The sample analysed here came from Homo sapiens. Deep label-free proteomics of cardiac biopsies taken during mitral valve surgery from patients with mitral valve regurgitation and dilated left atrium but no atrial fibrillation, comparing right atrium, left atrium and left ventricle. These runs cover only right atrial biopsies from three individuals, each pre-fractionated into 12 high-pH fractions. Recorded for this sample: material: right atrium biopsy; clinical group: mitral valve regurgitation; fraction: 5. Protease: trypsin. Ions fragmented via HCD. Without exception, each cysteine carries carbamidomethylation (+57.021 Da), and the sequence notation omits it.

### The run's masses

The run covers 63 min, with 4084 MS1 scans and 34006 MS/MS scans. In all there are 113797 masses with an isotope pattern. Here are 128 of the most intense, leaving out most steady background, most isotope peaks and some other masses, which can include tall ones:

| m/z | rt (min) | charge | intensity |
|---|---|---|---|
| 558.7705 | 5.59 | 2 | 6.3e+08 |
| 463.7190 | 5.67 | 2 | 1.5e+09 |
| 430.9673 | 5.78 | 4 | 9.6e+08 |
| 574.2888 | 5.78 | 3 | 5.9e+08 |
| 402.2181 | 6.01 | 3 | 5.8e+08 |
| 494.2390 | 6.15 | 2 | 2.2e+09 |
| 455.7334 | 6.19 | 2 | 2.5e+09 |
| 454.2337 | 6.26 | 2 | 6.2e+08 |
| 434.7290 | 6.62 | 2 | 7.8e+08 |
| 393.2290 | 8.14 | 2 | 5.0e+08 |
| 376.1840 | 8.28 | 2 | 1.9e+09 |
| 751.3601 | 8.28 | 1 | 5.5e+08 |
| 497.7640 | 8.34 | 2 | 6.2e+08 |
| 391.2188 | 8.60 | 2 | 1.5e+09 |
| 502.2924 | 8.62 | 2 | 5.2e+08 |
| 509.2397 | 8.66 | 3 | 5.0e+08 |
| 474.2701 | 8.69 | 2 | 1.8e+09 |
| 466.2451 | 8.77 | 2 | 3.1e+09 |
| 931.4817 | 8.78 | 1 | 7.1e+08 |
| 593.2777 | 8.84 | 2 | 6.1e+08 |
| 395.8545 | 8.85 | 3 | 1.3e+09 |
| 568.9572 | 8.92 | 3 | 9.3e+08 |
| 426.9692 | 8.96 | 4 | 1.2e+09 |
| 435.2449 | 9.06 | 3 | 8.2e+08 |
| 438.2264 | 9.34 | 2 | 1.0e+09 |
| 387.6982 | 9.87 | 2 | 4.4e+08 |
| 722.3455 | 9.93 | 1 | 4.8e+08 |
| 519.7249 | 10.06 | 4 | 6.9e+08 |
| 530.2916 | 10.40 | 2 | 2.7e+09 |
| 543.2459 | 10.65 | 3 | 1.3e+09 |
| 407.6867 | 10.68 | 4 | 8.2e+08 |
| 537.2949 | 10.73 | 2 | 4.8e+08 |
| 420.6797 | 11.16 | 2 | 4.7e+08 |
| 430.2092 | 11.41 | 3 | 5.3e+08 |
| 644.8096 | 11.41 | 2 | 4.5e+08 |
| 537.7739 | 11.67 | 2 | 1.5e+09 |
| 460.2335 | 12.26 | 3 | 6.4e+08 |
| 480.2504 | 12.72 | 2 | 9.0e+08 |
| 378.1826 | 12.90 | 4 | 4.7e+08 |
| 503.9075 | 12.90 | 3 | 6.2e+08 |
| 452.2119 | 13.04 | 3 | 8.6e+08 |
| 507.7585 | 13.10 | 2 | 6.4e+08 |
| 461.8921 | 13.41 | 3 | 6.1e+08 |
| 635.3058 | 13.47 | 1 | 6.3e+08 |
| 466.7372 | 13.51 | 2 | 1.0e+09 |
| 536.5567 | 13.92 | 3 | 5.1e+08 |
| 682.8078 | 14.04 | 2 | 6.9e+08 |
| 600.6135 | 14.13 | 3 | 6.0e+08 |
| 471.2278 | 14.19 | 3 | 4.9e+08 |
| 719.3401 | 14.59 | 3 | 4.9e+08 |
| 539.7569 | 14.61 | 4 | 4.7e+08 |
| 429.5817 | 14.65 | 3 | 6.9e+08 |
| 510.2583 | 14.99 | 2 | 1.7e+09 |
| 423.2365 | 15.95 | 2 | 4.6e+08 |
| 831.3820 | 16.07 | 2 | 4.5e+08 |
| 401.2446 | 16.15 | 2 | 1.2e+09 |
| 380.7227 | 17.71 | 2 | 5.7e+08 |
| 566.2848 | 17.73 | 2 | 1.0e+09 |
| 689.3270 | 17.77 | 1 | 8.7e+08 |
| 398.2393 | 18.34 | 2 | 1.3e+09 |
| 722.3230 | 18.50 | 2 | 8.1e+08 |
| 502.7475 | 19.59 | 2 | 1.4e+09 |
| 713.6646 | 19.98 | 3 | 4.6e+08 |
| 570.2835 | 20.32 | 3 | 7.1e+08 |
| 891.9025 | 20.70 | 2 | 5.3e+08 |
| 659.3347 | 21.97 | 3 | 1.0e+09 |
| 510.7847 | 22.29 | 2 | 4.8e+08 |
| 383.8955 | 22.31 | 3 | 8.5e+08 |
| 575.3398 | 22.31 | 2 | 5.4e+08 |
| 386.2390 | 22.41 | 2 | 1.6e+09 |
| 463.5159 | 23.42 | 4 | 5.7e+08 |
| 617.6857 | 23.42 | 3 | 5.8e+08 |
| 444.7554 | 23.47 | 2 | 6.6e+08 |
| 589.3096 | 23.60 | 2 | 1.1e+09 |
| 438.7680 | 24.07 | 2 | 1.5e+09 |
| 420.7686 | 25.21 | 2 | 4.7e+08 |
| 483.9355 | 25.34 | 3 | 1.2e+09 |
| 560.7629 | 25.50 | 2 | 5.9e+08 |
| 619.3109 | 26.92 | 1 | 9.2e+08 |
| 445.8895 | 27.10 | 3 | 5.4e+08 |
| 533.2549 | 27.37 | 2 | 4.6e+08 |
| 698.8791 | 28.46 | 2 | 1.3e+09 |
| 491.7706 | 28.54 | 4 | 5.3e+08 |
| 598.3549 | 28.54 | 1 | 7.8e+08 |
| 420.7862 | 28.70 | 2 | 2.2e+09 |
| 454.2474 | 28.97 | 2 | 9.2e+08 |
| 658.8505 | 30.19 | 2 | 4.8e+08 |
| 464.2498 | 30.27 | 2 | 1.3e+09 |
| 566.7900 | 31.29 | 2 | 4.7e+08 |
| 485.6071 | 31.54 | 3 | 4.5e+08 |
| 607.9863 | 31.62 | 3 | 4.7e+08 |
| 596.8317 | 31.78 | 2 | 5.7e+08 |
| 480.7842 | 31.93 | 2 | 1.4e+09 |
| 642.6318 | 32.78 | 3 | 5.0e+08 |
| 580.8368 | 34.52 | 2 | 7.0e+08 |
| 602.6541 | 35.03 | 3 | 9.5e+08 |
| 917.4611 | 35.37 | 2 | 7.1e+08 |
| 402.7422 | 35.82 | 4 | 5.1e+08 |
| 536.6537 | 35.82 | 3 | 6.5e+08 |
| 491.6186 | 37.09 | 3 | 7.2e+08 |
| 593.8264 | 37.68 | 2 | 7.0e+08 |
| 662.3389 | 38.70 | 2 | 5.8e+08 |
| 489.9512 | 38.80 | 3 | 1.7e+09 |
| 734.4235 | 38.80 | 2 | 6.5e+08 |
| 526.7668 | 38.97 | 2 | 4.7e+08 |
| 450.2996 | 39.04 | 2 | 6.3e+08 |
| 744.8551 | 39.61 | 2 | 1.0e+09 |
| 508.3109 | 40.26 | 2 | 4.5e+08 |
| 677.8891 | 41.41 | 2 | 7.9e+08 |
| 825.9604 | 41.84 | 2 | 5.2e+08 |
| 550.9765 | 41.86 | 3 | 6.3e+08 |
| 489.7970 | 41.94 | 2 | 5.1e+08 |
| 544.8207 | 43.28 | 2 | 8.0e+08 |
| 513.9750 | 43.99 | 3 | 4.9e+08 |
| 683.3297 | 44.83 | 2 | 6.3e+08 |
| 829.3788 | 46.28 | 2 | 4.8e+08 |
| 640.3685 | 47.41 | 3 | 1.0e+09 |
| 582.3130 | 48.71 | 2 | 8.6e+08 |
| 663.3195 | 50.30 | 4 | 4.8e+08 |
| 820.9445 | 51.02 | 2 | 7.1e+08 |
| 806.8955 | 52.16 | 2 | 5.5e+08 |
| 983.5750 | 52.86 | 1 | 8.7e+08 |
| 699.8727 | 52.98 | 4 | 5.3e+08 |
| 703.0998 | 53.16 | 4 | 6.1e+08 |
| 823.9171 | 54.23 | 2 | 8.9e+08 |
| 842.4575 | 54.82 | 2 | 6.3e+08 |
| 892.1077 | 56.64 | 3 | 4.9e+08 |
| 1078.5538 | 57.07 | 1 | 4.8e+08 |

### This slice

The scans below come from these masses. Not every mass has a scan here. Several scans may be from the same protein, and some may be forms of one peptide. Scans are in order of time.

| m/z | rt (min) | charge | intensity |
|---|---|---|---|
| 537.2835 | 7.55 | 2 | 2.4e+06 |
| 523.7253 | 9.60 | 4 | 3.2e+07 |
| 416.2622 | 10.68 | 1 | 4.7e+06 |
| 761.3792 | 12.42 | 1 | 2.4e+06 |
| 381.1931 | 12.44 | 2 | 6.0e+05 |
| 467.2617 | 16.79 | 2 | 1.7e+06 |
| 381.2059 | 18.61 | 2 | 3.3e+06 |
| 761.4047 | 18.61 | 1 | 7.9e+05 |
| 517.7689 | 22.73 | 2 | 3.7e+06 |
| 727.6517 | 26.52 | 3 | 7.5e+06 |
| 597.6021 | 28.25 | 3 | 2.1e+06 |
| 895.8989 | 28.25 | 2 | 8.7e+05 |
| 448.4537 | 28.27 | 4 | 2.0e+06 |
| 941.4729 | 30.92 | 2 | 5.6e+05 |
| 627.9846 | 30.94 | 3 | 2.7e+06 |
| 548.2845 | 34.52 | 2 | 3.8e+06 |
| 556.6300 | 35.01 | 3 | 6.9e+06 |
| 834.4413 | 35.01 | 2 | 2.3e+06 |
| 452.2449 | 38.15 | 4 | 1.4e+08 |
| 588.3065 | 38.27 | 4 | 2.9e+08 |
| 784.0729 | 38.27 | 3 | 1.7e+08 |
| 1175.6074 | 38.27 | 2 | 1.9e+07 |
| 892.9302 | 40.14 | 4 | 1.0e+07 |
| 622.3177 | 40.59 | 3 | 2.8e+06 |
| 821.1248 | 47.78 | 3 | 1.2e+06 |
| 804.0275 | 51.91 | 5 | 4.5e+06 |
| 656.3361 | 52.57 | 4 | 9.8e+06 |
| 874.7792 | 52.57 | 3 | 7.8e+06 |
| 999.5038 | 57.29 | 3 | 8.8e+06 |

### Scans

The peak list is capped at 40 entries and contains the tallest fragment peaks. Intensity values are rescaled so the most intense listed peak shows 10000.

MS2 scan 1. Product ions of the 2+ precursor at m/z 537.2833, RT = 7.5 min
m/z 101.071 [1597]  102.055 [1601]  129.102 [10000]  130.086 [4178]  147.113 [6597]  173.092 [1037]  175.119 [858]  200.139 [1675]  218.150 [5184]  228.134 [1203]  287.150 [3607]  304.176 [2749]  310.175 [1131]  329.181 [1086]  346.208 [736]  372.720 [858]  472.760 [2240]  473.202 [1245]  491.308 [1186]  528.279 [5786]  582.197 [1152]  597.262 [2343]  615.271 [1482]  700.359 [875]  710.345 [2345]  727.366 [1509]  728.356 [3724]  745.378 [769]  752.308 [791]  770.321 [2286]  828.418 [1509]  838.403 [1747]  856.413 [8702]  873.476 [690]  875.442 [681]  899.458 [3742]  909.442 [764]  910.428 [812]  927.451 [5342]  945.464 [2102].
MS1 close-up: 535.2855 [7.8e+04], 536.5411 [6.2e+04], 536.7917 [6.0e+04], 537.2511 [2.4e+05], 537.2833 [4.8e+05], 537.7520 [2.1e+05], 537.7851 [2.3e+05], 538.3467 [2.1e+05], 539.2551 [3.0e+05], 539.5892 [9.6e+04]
Sequences that fit: {"EAERELQAK": "99%"}
Peak annotations:
m/z 101.071 [1597](Imm-Q)  102.055 [1601](a1)  129.102 [10000](y1-H2O)  130.086 [4178](y1-NH3)  147.113 [6597](y1)  173.092 [1037](a2)  175.119 [858](?)  200.139 [1675](y2-H2O)  218.150 [5184](y2)  228.134 [1203](?)  287.150 [3607](?)  304.176 [2749](?)  310.175 [1131](?)  329.181 [1086](y3-NH3)  346.208 [736](y3)  372.720 [858](y6^2)  472.760 [2240](y8^2)  473.202 [1245](?)  491.308 [1186](?)  528.279 [5786](prec-H2O^2)  582.197 [1152](?)  597.262 [2343](b5-H2O)  615.271 [1482](b5)  700.359 [875](a6)  710.345 [2345](b6-H2O)  727.366 [1509](?)  728.356 [3724](b6)  745.378 [769](?)  752.308 [791](?)  770.321 [2286](?)  828.418 [1509](a7)  838.403 [1747](b7-H2O)  856.413 [8702](b7)  873.476 [690](y7)  875.442 [681](?)  899.458 [3742](a8)  909.442 [764](b8-H2O)  910.428 [812](b8-NH3)  927.451 [5342](b8)  945.464 [2102](?).

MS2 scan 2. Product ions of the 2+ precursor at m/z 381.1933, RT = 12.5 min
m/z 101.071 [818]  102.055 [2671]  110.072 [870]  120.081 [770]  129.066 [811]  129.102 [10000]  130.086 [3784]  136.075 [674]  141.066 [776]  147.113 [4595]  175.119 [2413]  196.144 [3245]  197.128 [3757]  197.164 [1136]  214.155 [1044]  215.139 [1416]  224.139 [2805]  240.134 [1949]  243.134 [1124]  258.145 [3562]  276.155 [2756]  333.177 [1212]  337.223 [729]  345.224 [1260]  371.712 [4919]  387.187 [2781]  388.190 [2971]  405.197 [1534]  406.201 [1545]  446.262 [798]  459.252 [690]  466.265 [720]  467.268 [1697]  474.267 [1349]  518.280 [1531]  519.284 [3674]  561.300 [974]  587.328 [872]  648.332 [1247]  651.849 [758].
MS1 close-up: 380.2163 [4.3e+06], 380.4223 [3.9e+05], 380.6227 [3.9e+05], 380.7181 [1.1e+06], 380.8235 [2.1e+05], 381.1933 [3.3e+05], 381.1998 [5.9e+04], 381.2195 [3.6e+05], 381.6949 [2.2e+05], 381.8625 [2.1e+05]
Sequences that fit: {"[Acetyl]-ASSEVAR": "90%"}
Peak annotations:
m/z 101.071 [818](?)  102.055 [2671](Imm-E)  110.072 [870](?)  120.081 [770](?)  129.066 [811](?)  129.102 [10000](?)  130.086 [3784](?)  136.075 [674](?)  141.066 [776](?)  147.113 [4595](?)  175.119 [2413](y1)  196.144 [3245](?)  197.128 [3757](?)  197.164 [1136](?)  214.155 [1044](?)  215.139 [1416](?)  224.139 [2805](?)  240.134 [1949](?)  243.134 [1124](?)  258.145 [3562](?)  276.155 [2756](?)  333.177 [1212](?)  337.223 [729](?)  345.224 [1260](y3)  371.712 [4919](?)  387.187 [2781](?)  388.190 [2971](?)  405.197 [1534](?)  406.201 [1545](?)  446.262 [798](?)  459.252 [690](?)  466.265 [720](?)  467.268 [1697](?)  474.267 [1349](y4)  518.280 [1531](?)  519.284 [3674](?)  561.300 [974](y5)  587.328 [872](?)  648.332 [1247](y6)  651.849 [758](?).

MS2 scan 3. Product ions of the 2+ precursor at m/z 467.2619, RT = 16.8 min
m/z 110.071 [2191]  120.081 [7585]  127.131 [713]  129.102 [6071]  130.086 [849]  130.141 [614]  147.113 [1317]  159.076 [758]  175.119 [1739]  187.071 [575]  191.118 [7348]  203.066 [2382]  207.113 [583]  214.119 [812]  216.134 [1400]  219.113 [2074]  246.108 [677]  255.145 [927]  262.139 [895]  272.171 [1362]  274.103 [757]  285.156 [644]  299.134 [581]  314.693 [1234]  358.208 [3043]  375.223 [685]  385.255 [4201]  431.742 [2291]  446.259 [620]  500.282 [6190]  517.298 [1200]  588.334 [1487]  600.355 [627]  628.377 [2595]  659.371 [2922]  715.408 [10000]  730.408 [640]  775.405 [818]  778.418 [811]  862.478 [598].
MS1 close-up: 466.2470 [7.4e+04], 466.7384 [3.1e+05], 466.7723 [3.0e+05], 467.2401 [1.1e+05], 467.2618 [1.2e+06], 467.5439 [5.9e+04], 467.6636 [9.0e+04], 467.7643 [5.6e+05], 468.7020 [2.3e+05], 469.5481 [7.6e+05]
Sequences that fit: {"AFSKDLPR": "99%"}
Peak annotations:
m/z 110.071 [2191](?)  120.081 [7585](Imm-F)  127.131 [713](?)  129.102 [6071](?)  130.086 [849](?)  130.141 [614](?)  147.113 [1317](?)  159.076 [758](?)  175.119 [1739](y1)  187.071 [575](?)  191.118 [7348](a2)  203.066 [2382](?)  207.113 [583](?)  214.119 [812](?)  216.134 [1400](internal SK)  219.113 [2074](b2)  246.108 [677](?)  255.145 [927](y2-NH3)  262.139 [895](?)  272.171 [1362](y2)  274.103 [757](?)  285.156 [644](?)  299.134 [581](?)  314.693 [1234](y5^2)  358.208 [3043](y6^2)  375.223 [685](?)  385.255 [4201](y3)  431.742 [2291](y7^2)  446.259 [620](?)  500.282 [6190](y4)  517.298 [1200](?)  588.334 [1487](?)  600.355 [627](?)  628.377 [2595](y5)  659.371 [2922](?)  715.408 [10000](y6)  730.408 [640](?)  775.405 [818](?)  778.418 [811](?)  862.478 [598](y7).

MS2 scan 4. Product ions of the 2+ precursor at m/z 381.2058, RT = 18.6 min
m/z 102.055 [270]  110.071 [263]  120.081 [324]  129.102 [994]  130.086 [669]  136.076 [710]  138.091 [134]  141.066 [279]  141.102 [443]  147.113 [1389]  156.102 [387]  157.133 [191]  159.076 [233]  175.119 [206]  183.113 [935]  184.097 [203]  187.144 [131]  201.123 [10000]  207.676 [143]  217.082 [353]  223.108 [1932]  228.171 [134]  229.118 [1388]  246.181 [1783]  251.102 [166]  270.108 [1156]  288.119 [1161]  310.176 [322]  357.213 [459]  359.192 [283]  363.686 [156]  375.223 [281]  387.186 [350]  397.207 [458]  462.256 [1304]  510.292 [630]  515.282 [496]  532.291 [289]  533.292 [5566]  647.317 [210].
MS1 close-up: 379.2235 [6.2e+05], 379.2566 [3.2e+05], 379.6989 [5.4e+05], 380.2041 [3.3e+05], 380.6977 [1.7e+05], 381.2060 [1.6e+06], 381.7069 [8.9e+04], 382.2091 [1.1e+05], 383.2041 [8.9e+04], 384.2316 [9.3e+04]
Sequences that fit: {"DLASEVK": "99%"}
Peak annotations:
m/z 102.055 [270](Imm-E)  110.071 [263](?)  120.081 [324](?)  129.102 [994](y1-H2O)  130.086 [669](y1-NH3)  136.076 [710](?)  138.091 [134](?)  141.066 [279](internal AS-H2O)  141.102 [443](?)  147.113 [1389](y1)  156.102 [387](?)  157.133 [191](?)  159.076 [233](internal AS)  175.119 [206](?)  183.113 [935](?)  184.097 [203](?)  187.144 [131](?)  201.123 [10000](a2)  207.676 [143](?)  217.082 [353](internal SE)  223.108 [1932](?)  228.171 [134](y2-H2O)  229.118 [1388](b2)  246.181 [1783](y2)  251.102 [166](?)  270.108 [1156](internal ASE-H2O)  288.119 [1161](internal ASE)  310.176 [322](?)  357.213 [459](y3-H2O)  359.192 [283](a4)  363.686 [156](?)  375.223 [281](y3)  387.186 [350](b4)  397.207 [458](?)  462.256 [1304](y4)  510.292 [630](?)  515.282 [496](y5-H2O)  532.291 [289](?)  533.292 [5566](y5)  647.317 [210](?).

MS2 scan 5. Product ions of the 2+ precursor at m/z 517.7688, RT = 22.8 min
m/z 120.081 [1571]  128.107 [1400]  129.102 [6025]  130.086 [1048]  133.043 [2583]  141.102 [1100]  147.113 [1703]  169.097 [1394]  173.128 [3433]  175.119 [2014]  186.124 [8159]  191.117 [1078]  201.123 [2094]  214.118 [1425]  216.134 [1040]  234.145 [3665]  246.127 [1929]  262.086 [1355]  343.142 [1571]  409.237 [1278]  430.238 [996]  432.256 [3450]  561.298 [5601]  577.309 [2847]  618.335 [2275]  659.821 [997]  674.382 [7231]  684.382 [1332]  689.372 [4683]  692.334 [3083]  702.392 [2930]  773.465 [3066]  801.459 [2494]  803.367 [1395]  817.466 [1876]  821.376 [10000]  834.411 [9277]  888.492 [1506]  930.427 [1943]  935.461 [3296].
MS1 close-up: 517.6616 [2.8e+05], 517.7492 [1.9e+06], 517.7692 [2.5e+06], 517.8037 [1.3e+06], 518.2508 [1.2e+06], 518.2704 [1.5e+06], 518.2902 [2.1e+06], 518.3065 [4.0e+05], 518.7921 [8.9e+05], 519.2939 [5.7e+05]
Sequences that fit: {"VTCLESGLR": "99%"}
Peak annotations:
m/z 120.081 [1571](?)  128.107 [1400](?)  129.102 [6025](?)  130.086 [1048](?)  133.043 [2583](Imm-C(cam))  141.102 [1100](?)  147.113 [1703](?)  169.097 [1394](?)  173.128 [3433](a2)  175.119 [2014](y1)  186.124 [8159](?)  191.117 [1078](?)  201.123 [2094](b2)  214.118 [1425](?)  216.134 [1040](?)  234.145 [3665](?)  246.127 [1929](?)  262.086 [1355](?)  343.142 [1571](b3-H2O)  409.237 [1278](?)  430.238 [996](?)  432.256 [3450](y4)  561.298 [5601](y5)  577.309 [2847](?)  618.335 [2275](?)  659.821 [997](?)  674.382 [7231](y6)  684.382 [1332](?)  689.372 [4683](?)  692.334 [3083](?)  702.392 [2930](?)  773.465 [3066](?)  801.459 [2494](?)  803.367 [1395](?)  817.466 [1876](?)  821.376 [10000](?)  834.411 [9277](y7)  888.492 [1506](?)  930.427 [1943](?)  935.461 [3296](y8).

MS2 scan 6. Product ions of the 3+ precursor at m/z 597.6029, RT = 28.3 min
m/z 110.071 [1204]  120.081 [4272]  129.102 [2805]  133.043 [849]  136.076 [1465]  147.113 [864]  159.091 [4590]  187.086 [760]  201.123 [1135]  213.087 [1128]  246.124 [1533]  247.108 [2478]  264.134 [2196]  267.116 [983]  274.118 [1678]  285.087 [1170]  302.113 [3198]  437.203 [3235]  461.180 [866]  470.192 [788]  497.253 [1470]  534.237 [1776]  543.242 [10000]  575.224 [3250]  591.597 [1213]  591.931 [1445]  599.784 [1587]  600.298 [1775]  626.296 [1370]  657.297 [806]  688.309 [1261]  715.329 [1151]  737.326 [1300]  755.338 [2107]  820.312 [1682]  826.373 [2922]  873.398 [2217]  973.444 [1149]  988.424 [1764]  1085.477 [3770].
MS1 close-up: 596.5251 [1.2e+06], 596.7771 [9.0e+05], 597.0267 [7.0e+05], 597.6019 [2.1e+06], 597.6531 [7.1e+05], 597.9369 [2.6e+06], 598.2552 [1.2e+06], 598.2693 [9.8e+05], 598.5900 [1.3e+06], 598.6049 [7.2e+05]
Sequences that fit: {"QYWDIPDGTDCHRK": "99%"}
Peak annotations:
m/z 110.071 [1204](Imm-H)  120.081 [4272](?)  129.102 [2805](y1-H2O)  133.043 [849](Imm-C(cam))  136.076 [1465](Imm-Y)  147.113 [864](y1)  159.091 [4590](Imm-W)  187.086 [760](?)  201.123 [1135](?)  213.087 [1128](internal PD)  246.124 [1533](?)  247.108 [2478](?)  264.134 [2196](a2)  267.116 [983](?)  274.118 [1678](b2-H2O)  285.087 [1170](?)  302.113 [3198](internal WD)  437.203 [3235](y7^2)  461.180 [866](b3-NH3)  470.192 [788](?)  497.253 [1470](?)  534.237 [1776](y9-H2O^2)  543.242 [10000](y9^2)  575.224 [3250](b4-H2O)  591.597 [1213](prec-H2O^3)  591.931 [1445](prec-NH3^3)  599.784 [1587](y10^2)  600.298 [1775](y4)  626.296 [1370](?)  657.297 [806](y11^2)  688.309 [1261](b5-H2O)  715.329 [1151](y5)  737.326 [1300](?)  755.338 [2107](?)  820.312 [1682](?)  826.373 [2922](?)  873.398 [2217](y7)  973.444 [1149](?)  988.424 [1764](y8)  1085.477 [3770](y9).

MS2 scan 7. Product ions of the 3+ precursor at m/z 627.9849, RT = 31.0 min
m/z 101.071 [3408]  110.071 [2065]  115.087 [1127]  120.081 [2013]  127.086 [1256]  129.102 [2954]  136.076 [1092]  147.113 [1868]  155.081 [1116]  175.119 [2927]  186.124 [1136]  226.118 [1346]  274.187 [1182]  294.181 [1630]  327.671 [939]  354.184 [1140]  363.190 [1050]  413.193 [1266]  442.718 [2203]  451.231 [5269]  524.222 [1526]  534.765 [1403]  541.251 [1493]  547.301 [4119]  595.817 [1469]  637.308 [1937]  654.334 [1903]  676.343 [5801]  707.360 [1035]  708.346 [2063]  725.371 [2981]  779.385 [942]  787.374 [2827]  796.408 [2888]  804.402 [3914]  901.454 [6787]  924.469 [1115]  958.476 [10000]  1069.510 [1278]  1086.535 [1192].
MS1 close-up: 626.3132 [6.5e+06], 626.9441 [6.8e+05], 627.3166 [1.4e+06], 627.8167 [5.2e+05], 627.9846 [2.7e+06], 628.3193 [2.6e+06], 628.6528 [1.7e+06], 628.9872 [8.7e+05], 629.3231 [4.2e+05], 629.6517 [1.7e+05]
Sequences that fit: {"QFHQLAAQGPQECLVR": "99%"}
Peak annotations:
m/z 101.071 [3408](a1)  110.071 [2065](Imm-H)  115.087 [1127](?)  120.081 [2013](Imm-F)  127.086 [1256](internal GP-CO)  129.102 [2954](?)  136.076 [1092](?)  147.113 [1868](?)  155.081 [1116](internal GP)  175.119 [2927](y1)  186.124 [1136](?)  226.118 [1346](internal PQ)  274.187 [1182](y2)  294.181 [1630](?)  327.671 [939](b5^2)  354.184 [1140](b6-H2O^2)  363.190 [1050](b6^2)  413.193 [1266](b3)  442.718 [2203](y7-NH3^2)  451.231 [5269](y7^2)  524.222 [1526](b4-NH3)  534.765 [1403](y9-H2O^2)  541.251 [1493](b4)  547.301 [4119](y4)  595.817 [1469](?)  637.308 [1937](b5-NH3)  654.334 [1903](b5)  676.343 [5801](y5)  707.360 [1035](b6-H2O)  708.346 [2063](b6-NH3)  725.371 [2981](b6)  779.385 [942](b7-NH3)  787.374 [2827](y6-NH3)  796.408 [2888](b7)  804.402 [3914](y6)  901.454 [6787](y7)  924.469 [1115](b8)  958.476 [10000](y8)  1069.510 [1278](y9-NH3)  1086.535 [1192](y9).

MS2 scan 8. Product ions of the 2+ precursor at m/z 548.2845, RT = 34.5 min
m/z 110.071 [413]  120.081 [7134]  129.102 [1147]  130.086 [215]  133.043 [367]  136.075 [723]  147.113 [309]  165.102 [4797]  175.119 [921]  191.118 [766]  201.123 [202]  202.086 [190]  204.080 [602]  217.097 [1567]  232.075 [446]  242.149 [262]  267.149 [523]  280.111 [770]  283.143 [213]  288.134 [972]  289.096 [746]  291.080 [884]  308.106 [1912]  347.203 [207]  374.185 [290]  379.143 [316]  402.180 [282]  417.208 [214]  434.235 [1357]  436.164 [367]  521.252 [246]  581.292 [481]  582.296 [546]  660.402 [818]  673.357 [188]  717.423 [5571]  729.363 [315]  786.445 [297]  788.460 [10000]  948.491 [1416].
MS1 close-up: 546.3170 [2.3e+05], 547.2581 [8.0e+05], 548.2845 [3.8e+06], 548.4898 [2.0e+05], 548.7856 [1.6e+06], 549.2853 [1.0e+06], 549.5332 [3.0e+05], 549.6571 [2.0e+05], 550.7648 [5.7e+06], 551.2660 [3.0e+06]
Sequences that fit: {"FCAGILSTAR": "99%"}
Peak annotations:
m/z 110.071 [413](?)  120.081 [7134](Imm-F)  129.102 [1147](?)  130.086 [215](?)  133.043 [367](Imm-C(cam))  136.075 [723](?)  147.113 [309](?)  165.102 [4797](?)  175.119 [921](y1)  191.118 [766](?)  201.123 [202](internal LS)  202.086 [190](?)  204.080 [602](internal CA-CO)  217.097 [1567](?)  232.075 [446](internal CA)  242.149 [262](internal AGI)  267.149 [523](?)  280.111 [770](a2)  283.143 [213](?)  288.134 [972](?)  289.096 [746](internal CAG)  291.080 [884](?)  308.106 [1912](b2)  347.203 [207](y3)  374.185 [290](?)  379.143 [316](b3)  402.180 [282](internal CAGI)  417.208 [214](y4-NH3)  434.235 [1357](y4)  436.164 [367](b4)  521.252 [246](?)  581.292 [481](?)  582.296 [546](?)  660.402 [818](y6)  673.357 [188](?)  717.423 [5571](y7)  729.363 [315](?)  786.445 [297](?)  788.460 [10000](y8)  948.491 [1416](y9).

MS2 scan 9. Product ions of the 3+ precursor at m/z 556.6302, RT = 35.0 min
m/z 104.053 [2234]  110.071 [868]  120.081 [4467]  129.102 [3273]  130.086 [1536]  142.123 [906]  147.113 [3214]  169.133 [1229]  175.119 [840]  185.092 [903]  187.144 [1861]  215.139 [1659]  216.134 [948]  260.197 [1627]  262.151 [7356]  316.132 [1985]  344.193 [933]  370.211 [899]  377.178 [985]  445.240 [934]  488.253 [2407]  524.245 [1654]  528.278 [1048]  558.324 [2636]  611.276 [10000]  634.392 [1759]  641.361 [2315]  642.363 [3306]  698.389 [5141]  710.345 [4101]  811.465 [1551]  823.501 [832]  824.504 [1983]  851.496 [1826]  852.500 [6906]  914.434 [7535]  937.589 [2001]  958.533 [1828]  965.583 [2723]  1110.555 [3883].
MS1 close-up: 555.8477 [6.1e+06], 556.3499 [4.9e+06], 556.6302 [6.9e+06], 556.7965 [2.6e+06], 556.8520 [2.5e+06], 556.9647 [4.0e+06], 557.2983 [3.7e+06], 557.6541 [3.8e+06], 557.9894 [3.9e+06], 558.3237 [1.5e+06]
Sequences that fit: {"LTSKQPVGFVSFDSR": "99%"}
Peak annotations:
m/z 104.053 [2234](?)  110.071 [868](?)  120.081 [4467](Imm-F)  129.102 [3273](?)  130.086 [1536](?)  142.123 [906](?)  147.113 [3214](?)  169.133 [1229](?)  175.119 [840](y1)  185.092 [903](?)  187.144 [1861](a2)  215.139 [1659](b2)  216.134 [948](internal SK)  260.197 [1627](?)  262.151 [7356](y2)  316.132 [1985](?)  344.193 [933](internal SKQ)  370.211 [899](?)  377.178 [985](y3)  445.240 [934](internal TSKQ)  488.253 [2407](?)  524.245 [1654](y4)  528.278 [1048](?)  558.324 [2636](b5)  611.276 [10000](y5)  634.392 [1759](?)  641.361 [2315](?)  642.363 [3306](?)  698.389 [5141](?)  710.345 [4101](y6)  811.465 [1551](b8)  823.501 [832](?)  824.504 [1983](?)  851.496 [1826](?)  852.500 [6906](?)  914.434 [7535](y8)  937.589 [2001](?)  958.533 [1828](b9)  965.583 [2723](?)  1110.555 [3883](y10).

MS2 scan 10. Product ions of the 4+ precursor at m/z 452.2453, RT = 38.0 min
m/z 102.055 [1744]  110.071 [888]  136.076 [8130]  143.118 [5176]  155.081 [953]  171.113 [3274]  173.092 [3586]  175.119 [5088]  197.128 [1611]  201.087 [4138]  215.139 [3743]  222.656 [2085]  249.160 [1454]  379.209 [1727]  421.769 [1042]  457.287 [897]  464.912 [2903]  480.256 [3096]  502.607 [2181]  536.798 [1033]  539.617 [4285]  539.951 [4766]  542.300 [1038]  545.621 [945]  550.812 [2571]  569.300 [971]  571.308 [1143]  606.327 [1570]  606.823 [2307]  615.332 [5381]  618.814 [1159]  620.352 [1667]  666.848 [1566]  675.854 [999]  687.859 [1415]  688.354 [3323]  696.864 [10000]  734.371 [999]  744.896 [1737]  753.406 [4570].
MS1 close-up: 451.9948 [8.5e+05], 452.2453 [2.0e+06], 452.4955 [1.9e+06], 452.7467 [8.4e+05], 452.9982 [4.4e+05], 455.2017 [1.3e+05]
Sequences that fit: {"KDLVDYITTHYKGPR": "98%"}
Peak annotations:
m/z 102.055 [1744](?)  110.071 [888](Imm-H)  136.076 [8130](Imm-Y)  143.118 [5176](?)  155.081 [953](?)  171.113 [3274](?)  173.092 [3586](?)  175.119 [5088](y1)  197.128 [1611](?)  201.087 [4138](?)  215.139 [3743](?)  222.656 [2085](?)  249.160 [1454](?)  379.209 [1727](y6^2)  421.769 [1042](?)  457.287 [897](y4)  464.912 [2903](?)  480.256 [3096](y8^2)  502.607 [2181](?)  536.798 [1033](y9^2)  539.617 [4285](?)  539.951 [4766](?)  542.300 [1038](?)  545.621 [945](?)  550.812 [2571](?)  569.300 [971](?)  571.308 [1143](b5)  606.327 [1570](?)  606.823 [2307](?)  615.332 [5381](?)  618.814 [1159](?)  620.352 [1667](y5)  666.848 [1566](?)  675.854 [999](?)  687.859 [1415](?)  688.354 [3323](?)  696.864 [10000](?)  734.371 [999](b6)  744.896 [1737](?)  753.406 [4570](?).

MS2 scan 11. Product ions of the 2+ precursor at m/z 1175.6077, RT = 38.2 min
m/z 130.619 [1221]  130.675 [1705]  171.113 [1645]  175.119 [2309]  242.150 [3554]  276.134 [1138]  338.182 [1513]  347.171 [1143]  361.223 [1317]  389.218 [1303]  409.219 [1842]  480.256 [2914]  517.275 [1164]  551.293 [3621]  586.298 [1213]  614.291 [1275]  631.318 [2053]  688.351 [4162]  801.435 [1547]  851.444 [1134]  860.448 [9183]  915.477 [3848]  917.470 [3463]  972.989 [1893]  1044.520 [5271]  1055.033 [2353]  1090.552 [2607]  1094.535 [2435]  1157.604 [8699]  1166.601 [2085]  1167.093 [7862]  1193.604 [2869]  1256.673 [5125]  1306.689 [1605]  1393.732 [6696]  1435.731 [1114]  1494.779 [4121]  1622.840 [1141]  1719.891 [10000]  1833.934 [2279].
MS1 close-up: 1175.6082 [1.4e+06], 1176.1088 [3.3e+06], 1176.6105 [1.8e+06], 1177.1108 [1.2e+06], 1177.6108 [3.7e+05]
Sequences that fit: {"AVAFQNPQTHVIENLHAAAYR": "99%"}
Peak annotations:
m/z 130.619 [1221](?)  130.675 [1705](?)  171.113 [1645](b2)  175.119 [2309](y1)  242.150 [3554](b3)  276.134 [1138](internal FQ)  338.182 [1513](y2)  347.171 [1143](internal AFQ)  361.223 [1317](a4)  389.218 [1303](b4)  409.219 [1842](y3)  480.256 [2914](y4)  517.275 [1164](b5)  551.293 [3621](y5)  586.298 [1213](?)  614.291 [1275](b6-NH3)  631.318 [2053](b6)  688.351 [4162](y6)  801.435 [1547](y7)  851.444 [1134](y15-H2O^2)  860.448 [9183](y15^2)  915.477 [3848](y8)  917.470 [3463](y16^2)  972.989 [1893](y17-NH3^2)  1044.520 [5271](y9)  1055.033 [2353](y18^2)  1090.552 [2607](y19^2)  1094.535 [2435](b10)  1157.604 [8699](y10)  1166.601 [2085](prec-H2O^2)  1167.093 [7862](prec-NH3^2)  1193.604 [2869](b11)  1256.673 [5125](y11)  1306.689 [1605](b12)  1393.732 [6696](y12)  1435.731 [1114](b13)  1494.779 [4121](y13)  1622.840 [1141](y14)  1719.891 [10000](y15)  1833.934 [2279](y16).

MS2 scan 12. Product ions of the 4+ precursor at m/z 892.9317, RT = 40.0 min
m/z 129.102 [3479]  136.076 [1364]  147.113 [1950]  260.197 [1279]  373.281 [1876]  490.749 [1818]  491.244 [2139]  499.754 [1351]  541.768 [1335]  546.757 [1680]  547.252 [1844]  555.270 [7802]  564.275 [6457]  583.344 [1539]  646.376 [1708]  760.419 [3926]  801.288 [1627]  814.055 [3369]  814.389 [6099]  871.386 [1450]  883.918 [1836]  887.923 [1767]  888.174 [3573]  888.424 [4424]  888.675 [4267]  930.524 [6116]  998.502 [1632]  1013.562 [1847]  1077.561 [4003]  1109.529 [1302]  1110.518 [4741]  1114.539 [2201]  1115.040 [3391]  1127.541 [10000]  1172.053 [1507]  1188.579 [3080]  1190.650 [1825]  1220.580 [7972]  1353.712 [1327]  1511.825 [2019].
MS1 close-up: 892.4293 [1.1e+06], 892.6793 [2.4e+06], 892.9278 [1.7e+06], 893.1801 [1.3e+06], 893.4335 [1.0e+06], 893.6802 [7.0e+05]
Sequences that fit: {"LEYFHSM[Oxidation]LSSSWIEASSCAALEMPIHSDILK": "20%", "TYWVSKGSAFSTSISKQETELSPEMISSGSWR as its M+2 isotope": "5%"}
The fragments do not clearly separate these candidates.
Peak annotations (first sequence):
m/z 129.102 [3479](y1-H2O)  136.076 [1364](Imm-Y)  147.113 [1950](y1)  260.197 [1279](y2)  373.281 [1876](y3)  490.749 [1818](?)  491.244 [2139](?)  499.754 [1351](?)  541.768 [1335](?)  546.757 [1680](?)  547.252 [1844](?)  555.270 [7802](?)  564.275 [6457](?)  583.344 [1539](?)  646.376 [1708](?)  760.419 [3926](?)  801.288 [1627](?)  814.055 [3369](?)  814.389 [6099](?)  871.386 [1450](?)  883.918 [1836](?)  887.923 [1767](?)  888.174 [3573](?)  888.424 [4424](prec-H2O^4)  888.675 [4267](prec-NH3^4)  930.524 [6116](?)  998.502 [1632](?)  1013.562 [1847](?)  1077.561 [4003](?)  1109.529 [1302](y29^3)  1110.518 [4741](?)  1114.539 [2201](?)  1115.040 [3391](?)  1127.541 [10000](y20-NH3^2)  1172.053 [1507](?)  1188.579 [3080](?)  1190.650 [1825](?)  1220.580 [7972](?)  1353.712 [1327](?)  1511.825 [2019](?).

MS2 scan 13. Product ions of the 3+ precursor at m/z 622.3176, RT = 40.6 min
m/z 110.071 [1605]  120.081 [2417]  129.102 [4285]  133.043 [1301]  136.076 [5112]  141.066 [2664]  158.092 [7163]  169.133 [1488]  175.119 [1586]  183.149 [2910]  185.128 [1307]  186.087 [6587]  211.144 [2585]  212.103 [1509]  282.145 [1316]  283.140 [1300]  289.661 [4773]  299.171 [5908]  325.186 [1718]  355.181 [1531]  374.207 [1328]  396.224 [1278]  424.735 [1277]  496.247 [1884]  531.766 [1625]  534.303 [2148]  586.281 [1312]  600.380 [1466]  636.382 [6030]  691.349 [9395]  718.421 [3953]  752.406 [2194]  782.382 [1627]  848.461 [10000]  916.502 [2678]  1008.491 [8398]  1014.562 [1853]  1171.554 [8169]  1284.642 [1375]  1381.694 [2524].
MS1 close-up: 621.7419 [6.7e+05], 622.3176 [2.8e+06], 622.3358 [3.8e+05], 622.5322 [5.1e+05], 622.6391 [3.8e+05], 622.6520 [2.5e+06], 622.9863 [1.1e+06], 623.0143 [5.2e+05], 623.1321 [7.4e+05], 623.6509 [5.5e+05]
Sequences that fit: {"NALANPLYCPDYRIGK": "99%"}
Peak annotations:
m/z 110.071 [1605](?)  120.081 [2417](?)  129.102 [4285](y1-H2O)  133.043 [1301](Imm-C(cam))  136.076 [5112](Imm-Y)  141.066 [2664](?)  158.092 [7163](a2)  169.133 [1488](?)  175.119 [1586](?)  183.149 [2910](internal PL-CO)  185.128 [1307](internal AL)  186.087 [6587](b2)  211.144 [2585](internal PL)  212.103 [1509](internal NP)  282.145 [1316](b3-NH3)  283.140 [1300](internal ANP)  289.661 [4773](?)  299.171 [5908](b3)  325.186 [1718](internal NPL)  355.181 [1531](?)  374.207 [1328](internal PLY)  396.224 [1278](internal LANP)  424.735 [1277](y7^2)  496.247 [1884](?)  531.766 [1625](?)  534.303 [2148](?)  586.281 [1312](y9^2)  600.380 [1466](?)  636.382 [6030](y5)  691.349 [9395](y11^2)  718.421 [3953](?)  752.406 [2194](?)  782.382 [1627](?)  848.461 [10000](y7)  916.502 [2678](?)  1008.491 [8398](y8)  1014.562 [1853](?)  1171.554 [8169](y9)  1284.642 [1375](y10)  1381.694 [2524](y11).

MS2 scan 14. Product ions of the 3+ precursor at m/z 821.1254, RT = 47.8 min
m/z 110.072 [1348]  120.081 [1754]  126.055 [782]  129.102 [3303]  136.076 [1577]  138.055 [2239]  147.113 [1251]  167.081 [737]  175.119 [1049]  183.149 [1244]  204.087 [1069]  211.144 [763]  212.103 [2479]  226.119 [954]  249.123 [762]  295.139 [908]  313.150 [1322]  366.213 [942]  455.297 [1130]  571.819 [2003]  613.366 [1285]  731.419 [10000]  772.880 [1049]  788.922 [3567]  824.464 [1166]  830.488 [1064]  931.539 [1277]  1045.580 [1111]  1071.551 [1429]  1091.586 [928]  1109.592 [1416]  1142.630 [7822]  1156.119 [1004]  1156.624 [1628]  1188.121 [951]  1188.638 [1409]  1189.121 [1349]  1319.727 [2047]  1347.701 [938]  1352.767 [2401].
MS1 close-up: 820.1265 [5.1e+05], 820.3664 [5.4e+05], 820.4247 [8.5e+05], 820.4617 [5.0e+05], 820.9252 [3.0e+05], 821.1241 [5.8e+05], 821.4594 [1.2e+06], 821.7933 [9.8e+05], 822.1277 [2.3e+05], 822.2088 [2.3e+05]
Sequences that fit: {"NKLVGTPNPSTPLPNTVPQFIAR": "90%"}
Peak annotations:
m/z 110.072 [1348](?)  120.081 [1754](Imm-F)  126.055 [782](?)  129.102 [3303](?)  136.076 [1577](?)  138.055 [2239](?)  147.113 [1251](?)  167.081 [737](?)  175.119 [1049](y1)  183.149 [1244](internal PL-CO)  204.087 [1069](?)  211.144 [763](internal PL)  212.103 [2479](internal PN)  226.119 [954](b2-NH3)  249.123 [762](?)  295.139 [908](internal TPN-H2O)  313.150 [1322](internal TPN)  366.213 [942](y6^2)  455.297 [1130](b4)  571.819 [2003](y10^2)  613.366 [1285](b6)  731.419 [10000](y6)  772.880 [1049](?)  788.922 [3567](?)  824.464 [1166](b8)  830.488 [1064](y7)  931.539 [1277](y8)  1045.580 [1111](y9)  1071.551 [1429](?)  1091.586 [928](b11-H2O)  1109.592 [1416](b11)  1142.630 [7822](y10)  1156.119 [1004](?)  1156.624 [1628](?)  1188.121 [951](?)  1188.638 [1409](b12-H2O)  1189.121 [1349](?)  1319.727 [2047](b13)  1347.701 [938](?)  1352.767 [2401](y12).

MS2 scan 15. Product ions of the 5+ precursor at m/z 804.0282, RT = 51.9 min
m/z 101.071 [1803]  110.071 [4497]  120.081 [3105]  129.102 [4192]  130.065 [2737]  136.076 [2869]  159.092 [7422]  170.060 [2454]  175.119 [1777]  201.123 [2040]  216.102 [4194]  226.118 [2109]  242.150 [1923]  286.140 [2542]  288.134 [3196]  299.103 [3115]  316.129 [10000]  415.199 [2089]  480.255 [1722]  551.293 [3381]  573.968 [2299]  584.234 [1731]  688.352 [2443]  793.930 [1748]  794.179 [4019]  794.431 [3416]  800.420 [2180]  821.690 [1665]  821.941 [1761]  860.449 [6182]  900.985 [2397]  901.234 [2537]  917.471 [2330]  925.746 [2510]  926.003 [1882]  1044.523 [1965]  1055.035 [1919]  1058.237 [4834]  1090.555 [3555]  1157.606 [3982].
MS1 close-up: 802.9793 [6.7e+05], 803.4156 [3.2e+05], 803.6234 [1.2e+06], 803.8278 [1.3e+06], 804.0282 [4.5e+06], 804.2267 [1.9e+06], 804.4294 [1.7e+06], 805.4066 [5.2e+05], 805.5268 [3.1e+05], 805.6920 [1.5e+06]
Sequences that fit: {"WEVADLQPQLKIDKAVAFQNPQTHVIENLHAAAYR as its M+2 isotope": "90%"}
Peak annotations:
m/z 101.071 [1803](Imm-Q)  110.071 [4497](Imm-H)  120.081 [3105](Imm-F)  129.102 [4192](?)  130.065 [2737](?)  136.076 [2869](Imm-Y)  159.092 [7422](Imm-W)  170.060 [2454](?)  175.119 [1777](y1)  201.123 [2040](?)  216.102 [4194](?)  226.118 [2109](internal QP)  242.150 [1923](internal LQ)  286.140 [2542](internal VAD)  288.134 [3196](a2)  299.103 [3115](?)  316.129 [10000](b2)  415.199 [2089](b3)  480.255 [1722](y4)  551.293 [3381](y5)  573.968 [2299](y15^3)  584.234 [1731](?)  688.352 [2443](y6)  793.930 [1748](?)  794.179 [4019](?)  794.431 [3416](?)  800.420 [2180](?)  821.690 [1665](?)  821.941 [1761](?)  860.449 [6182](y15^2)  900.985 [2397](?)  901.234 [2537](?)  917.471 [2330](y16^2)  925.746 [2510](?)  926.003 [1882](?)  1044.523 [1965](y9)  1055.035 [1919](y18^2)  1058.237 [4834](y28^3)  1090.555 [3555](y19^2)  1157.606 [3982](y10).

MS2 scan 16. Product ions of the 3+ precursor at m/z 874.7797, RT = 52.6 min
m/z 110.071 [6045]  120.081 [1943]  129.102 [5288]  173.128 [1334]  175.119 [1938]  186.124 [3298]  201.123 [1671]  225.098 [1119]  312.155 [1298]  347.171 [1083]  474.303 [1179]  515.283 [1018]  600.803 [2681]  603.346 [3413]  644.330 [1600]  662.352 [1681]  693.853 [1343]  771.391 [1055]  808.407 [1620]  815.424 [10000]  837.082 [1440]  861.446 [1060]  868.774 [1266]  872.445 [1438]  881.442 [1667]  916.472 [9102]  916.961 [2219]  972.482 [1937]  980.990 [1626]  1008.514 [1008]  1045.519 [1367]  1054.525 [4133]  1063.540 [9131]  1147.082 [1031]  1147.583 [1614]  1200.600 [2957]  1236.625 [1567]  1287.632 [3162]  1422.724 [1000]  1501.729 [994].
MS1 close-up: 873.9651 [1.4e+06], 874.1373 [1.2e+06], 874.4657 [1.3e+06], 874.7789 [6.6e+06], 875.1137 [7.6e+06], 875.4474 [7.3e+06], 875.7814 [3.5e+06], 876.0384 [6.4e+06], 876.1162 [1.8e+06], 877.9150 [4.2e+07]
Sequences that fit: {"LSEGKFQAFLDVSHFTPDEVTVR": "99%"}
Peak annotations:
m/z 110.071 [6045](Imm-H)  120.081 [1943](Imm-F)  129.102 [5288](?)  173.128 [1334](a2)  175.119 [1938](y1)  186.124 [3298](internal GK)  201.123 [1671](b2)  225.098 [1119](internal SH)  312.155 [1298](b3-H2O)  347.171 [1083](internal FQA)  474.303 [1179](y4)  515.283 [1018](b5)  600.803 [2681](y10^2)  603.346 [3413](y5)  644.330 [1600](?)  662.352 [1681](b6)  693.853 [1343](y12^2)  771.391 [1055](b14-H2O^2)  808.407 [1620](?)  815.424 [10000](y7)  837.082 [1440](y22^3)  861.446 [1060](b8)  868.774 [1266](prec-H2O^3)  872.445 [1438](y15-H2O^2)  881.442 [1667](y15^2)  916.472 [9102](y8)  916.961 [2219](y16^2)  972.482 [1937](y17-NH3^2)  980.990 [1626](y17^2)  1008.514 [1008](b9)  1045.519 [1367](?)  1054.525 [4133](y18^2)  1063.540 [9131](y9)  1147.082 [1031](y20^2)  1147.583 [1614](y20^2+i)  1200.600 [2957](y10)  1236.625 [1567](b11)  1287.632 [3162](y11)  1422.724 [1000](b13)  1501.729 [994](y13).

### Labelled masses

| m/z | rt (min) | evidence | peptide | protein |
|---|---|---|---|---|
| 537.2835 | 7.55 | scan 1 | EAERELQAK | SEPTIN10 |
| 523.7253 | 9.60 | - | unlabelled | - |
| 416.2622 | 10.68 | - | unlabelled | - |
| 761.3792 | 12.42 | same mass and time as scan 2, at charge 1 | [Acetyl]-ASSEVAR | SEPTIN10 |
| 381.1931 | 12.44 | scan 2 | [Acetyl]-ASSEVAR | SEPTIN10 |
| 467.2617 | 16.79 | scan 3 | AFSKDLPR | PMPCB |
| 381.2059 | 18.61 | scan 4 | DLASEVK | NRAP |
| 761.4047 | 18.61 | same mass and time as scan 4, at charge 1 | DLASEVK | NRAP |
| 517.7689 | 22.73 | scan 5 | VTCLESGLR | PMPCB |
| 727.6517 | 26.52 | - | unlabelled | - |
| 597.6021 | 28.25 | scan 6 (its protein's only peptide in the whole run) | QYWDIPDGTDCHRK | NDUFA11 (rests on one peptide) |
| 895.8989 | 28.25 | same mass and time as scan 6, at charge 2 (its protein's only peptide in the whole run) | QYWDIPDGTDCHRK | NDUFA11 (rests on one peptide) |
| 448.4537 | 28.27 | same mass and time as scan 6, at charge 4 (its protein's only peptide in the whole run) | QYWDIPDGTDCHRK | NDUFA11 (rests on one peptide) |
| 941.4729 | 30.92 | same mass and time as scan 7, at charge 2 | QFHQLAAQGPQECLVR | DYSF |
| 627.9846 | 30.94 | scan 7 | QFHQLAAQGPQECLVR | DYSF |
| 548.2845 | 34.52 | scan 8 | FCAGILSTAR | PDPR |
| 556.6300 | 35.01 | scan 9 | LTSKQPVGFVSFDSR | RBPMS |
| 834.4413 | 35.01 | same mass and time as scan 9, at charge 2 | LTSKQPVGFVSFDSR | RBPMS |
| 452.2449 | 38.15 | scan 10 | KDLVDYITTHYKGPR | PMPCB |
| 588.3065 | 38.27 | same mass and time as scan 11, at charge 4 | AVAFQNPQTHVIENLHAAAYR | UQCRC2 |
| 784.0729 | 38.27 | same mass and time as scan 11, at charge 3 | AVAFQNPQTHVIENLHAAAYR | UQCRC2 |
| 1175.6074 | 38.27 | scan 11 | AVAFQNPQTHVIENLHAAAYR | UQCRC2 |
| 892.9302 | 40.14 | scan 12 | LEYFHSM[Oxidation]LSSSWIEASSCAALEMPIHSDILK (only a guess) | - |
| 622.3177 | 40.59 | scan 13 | NALANPLYCPDYRIGK | UQCRC2 |
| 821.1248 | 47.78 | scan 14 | NKLVGTPNPSTPLPNTVPQFIAR | RBPMS |
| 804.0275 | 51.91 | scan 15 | WEVADLQPQLKIDKAVAFQNPQTHVIENLHAAAYR as its M+2 isotope | UQCRC2 |
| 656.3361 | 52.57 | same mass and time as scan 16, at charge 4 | LSEGKFQAFLDVSHFTPDEVTVR | HSPB2 |
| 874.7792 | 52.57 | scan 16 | LSEGKFQAFLDVSHFTPDEVTVR | HSPB2 |
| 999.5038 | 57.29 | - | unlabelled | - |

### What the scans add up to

- Scans 1 and 2: 2 peptides of Septin-10 (SEPTIN10, Q9P0V9). These scans cover residues 2-8 and 383-391 of its 454 residues.
- Scans 3, 5 and 10: 3 peptides of Mitochondrial-processing peptidase subunit beta (PMPCB, O75439). These scans cover residues 60-68, 145-152 and 224-238 of its 489 residues.
- Scans 9 and 14: 2 peptides of RNA-binding protein with multiple splicing (RBPMS, Q93062). These scans cover residues 57-71 and 108-130 of its 196 residues.
- Scans 11, 13 and 15: 3 peptides of Cytochrome b-c1 complex subunit 2, mitochondrial (UQCRC2, P22695). These scans cover residues 149-199 of its 453 residues.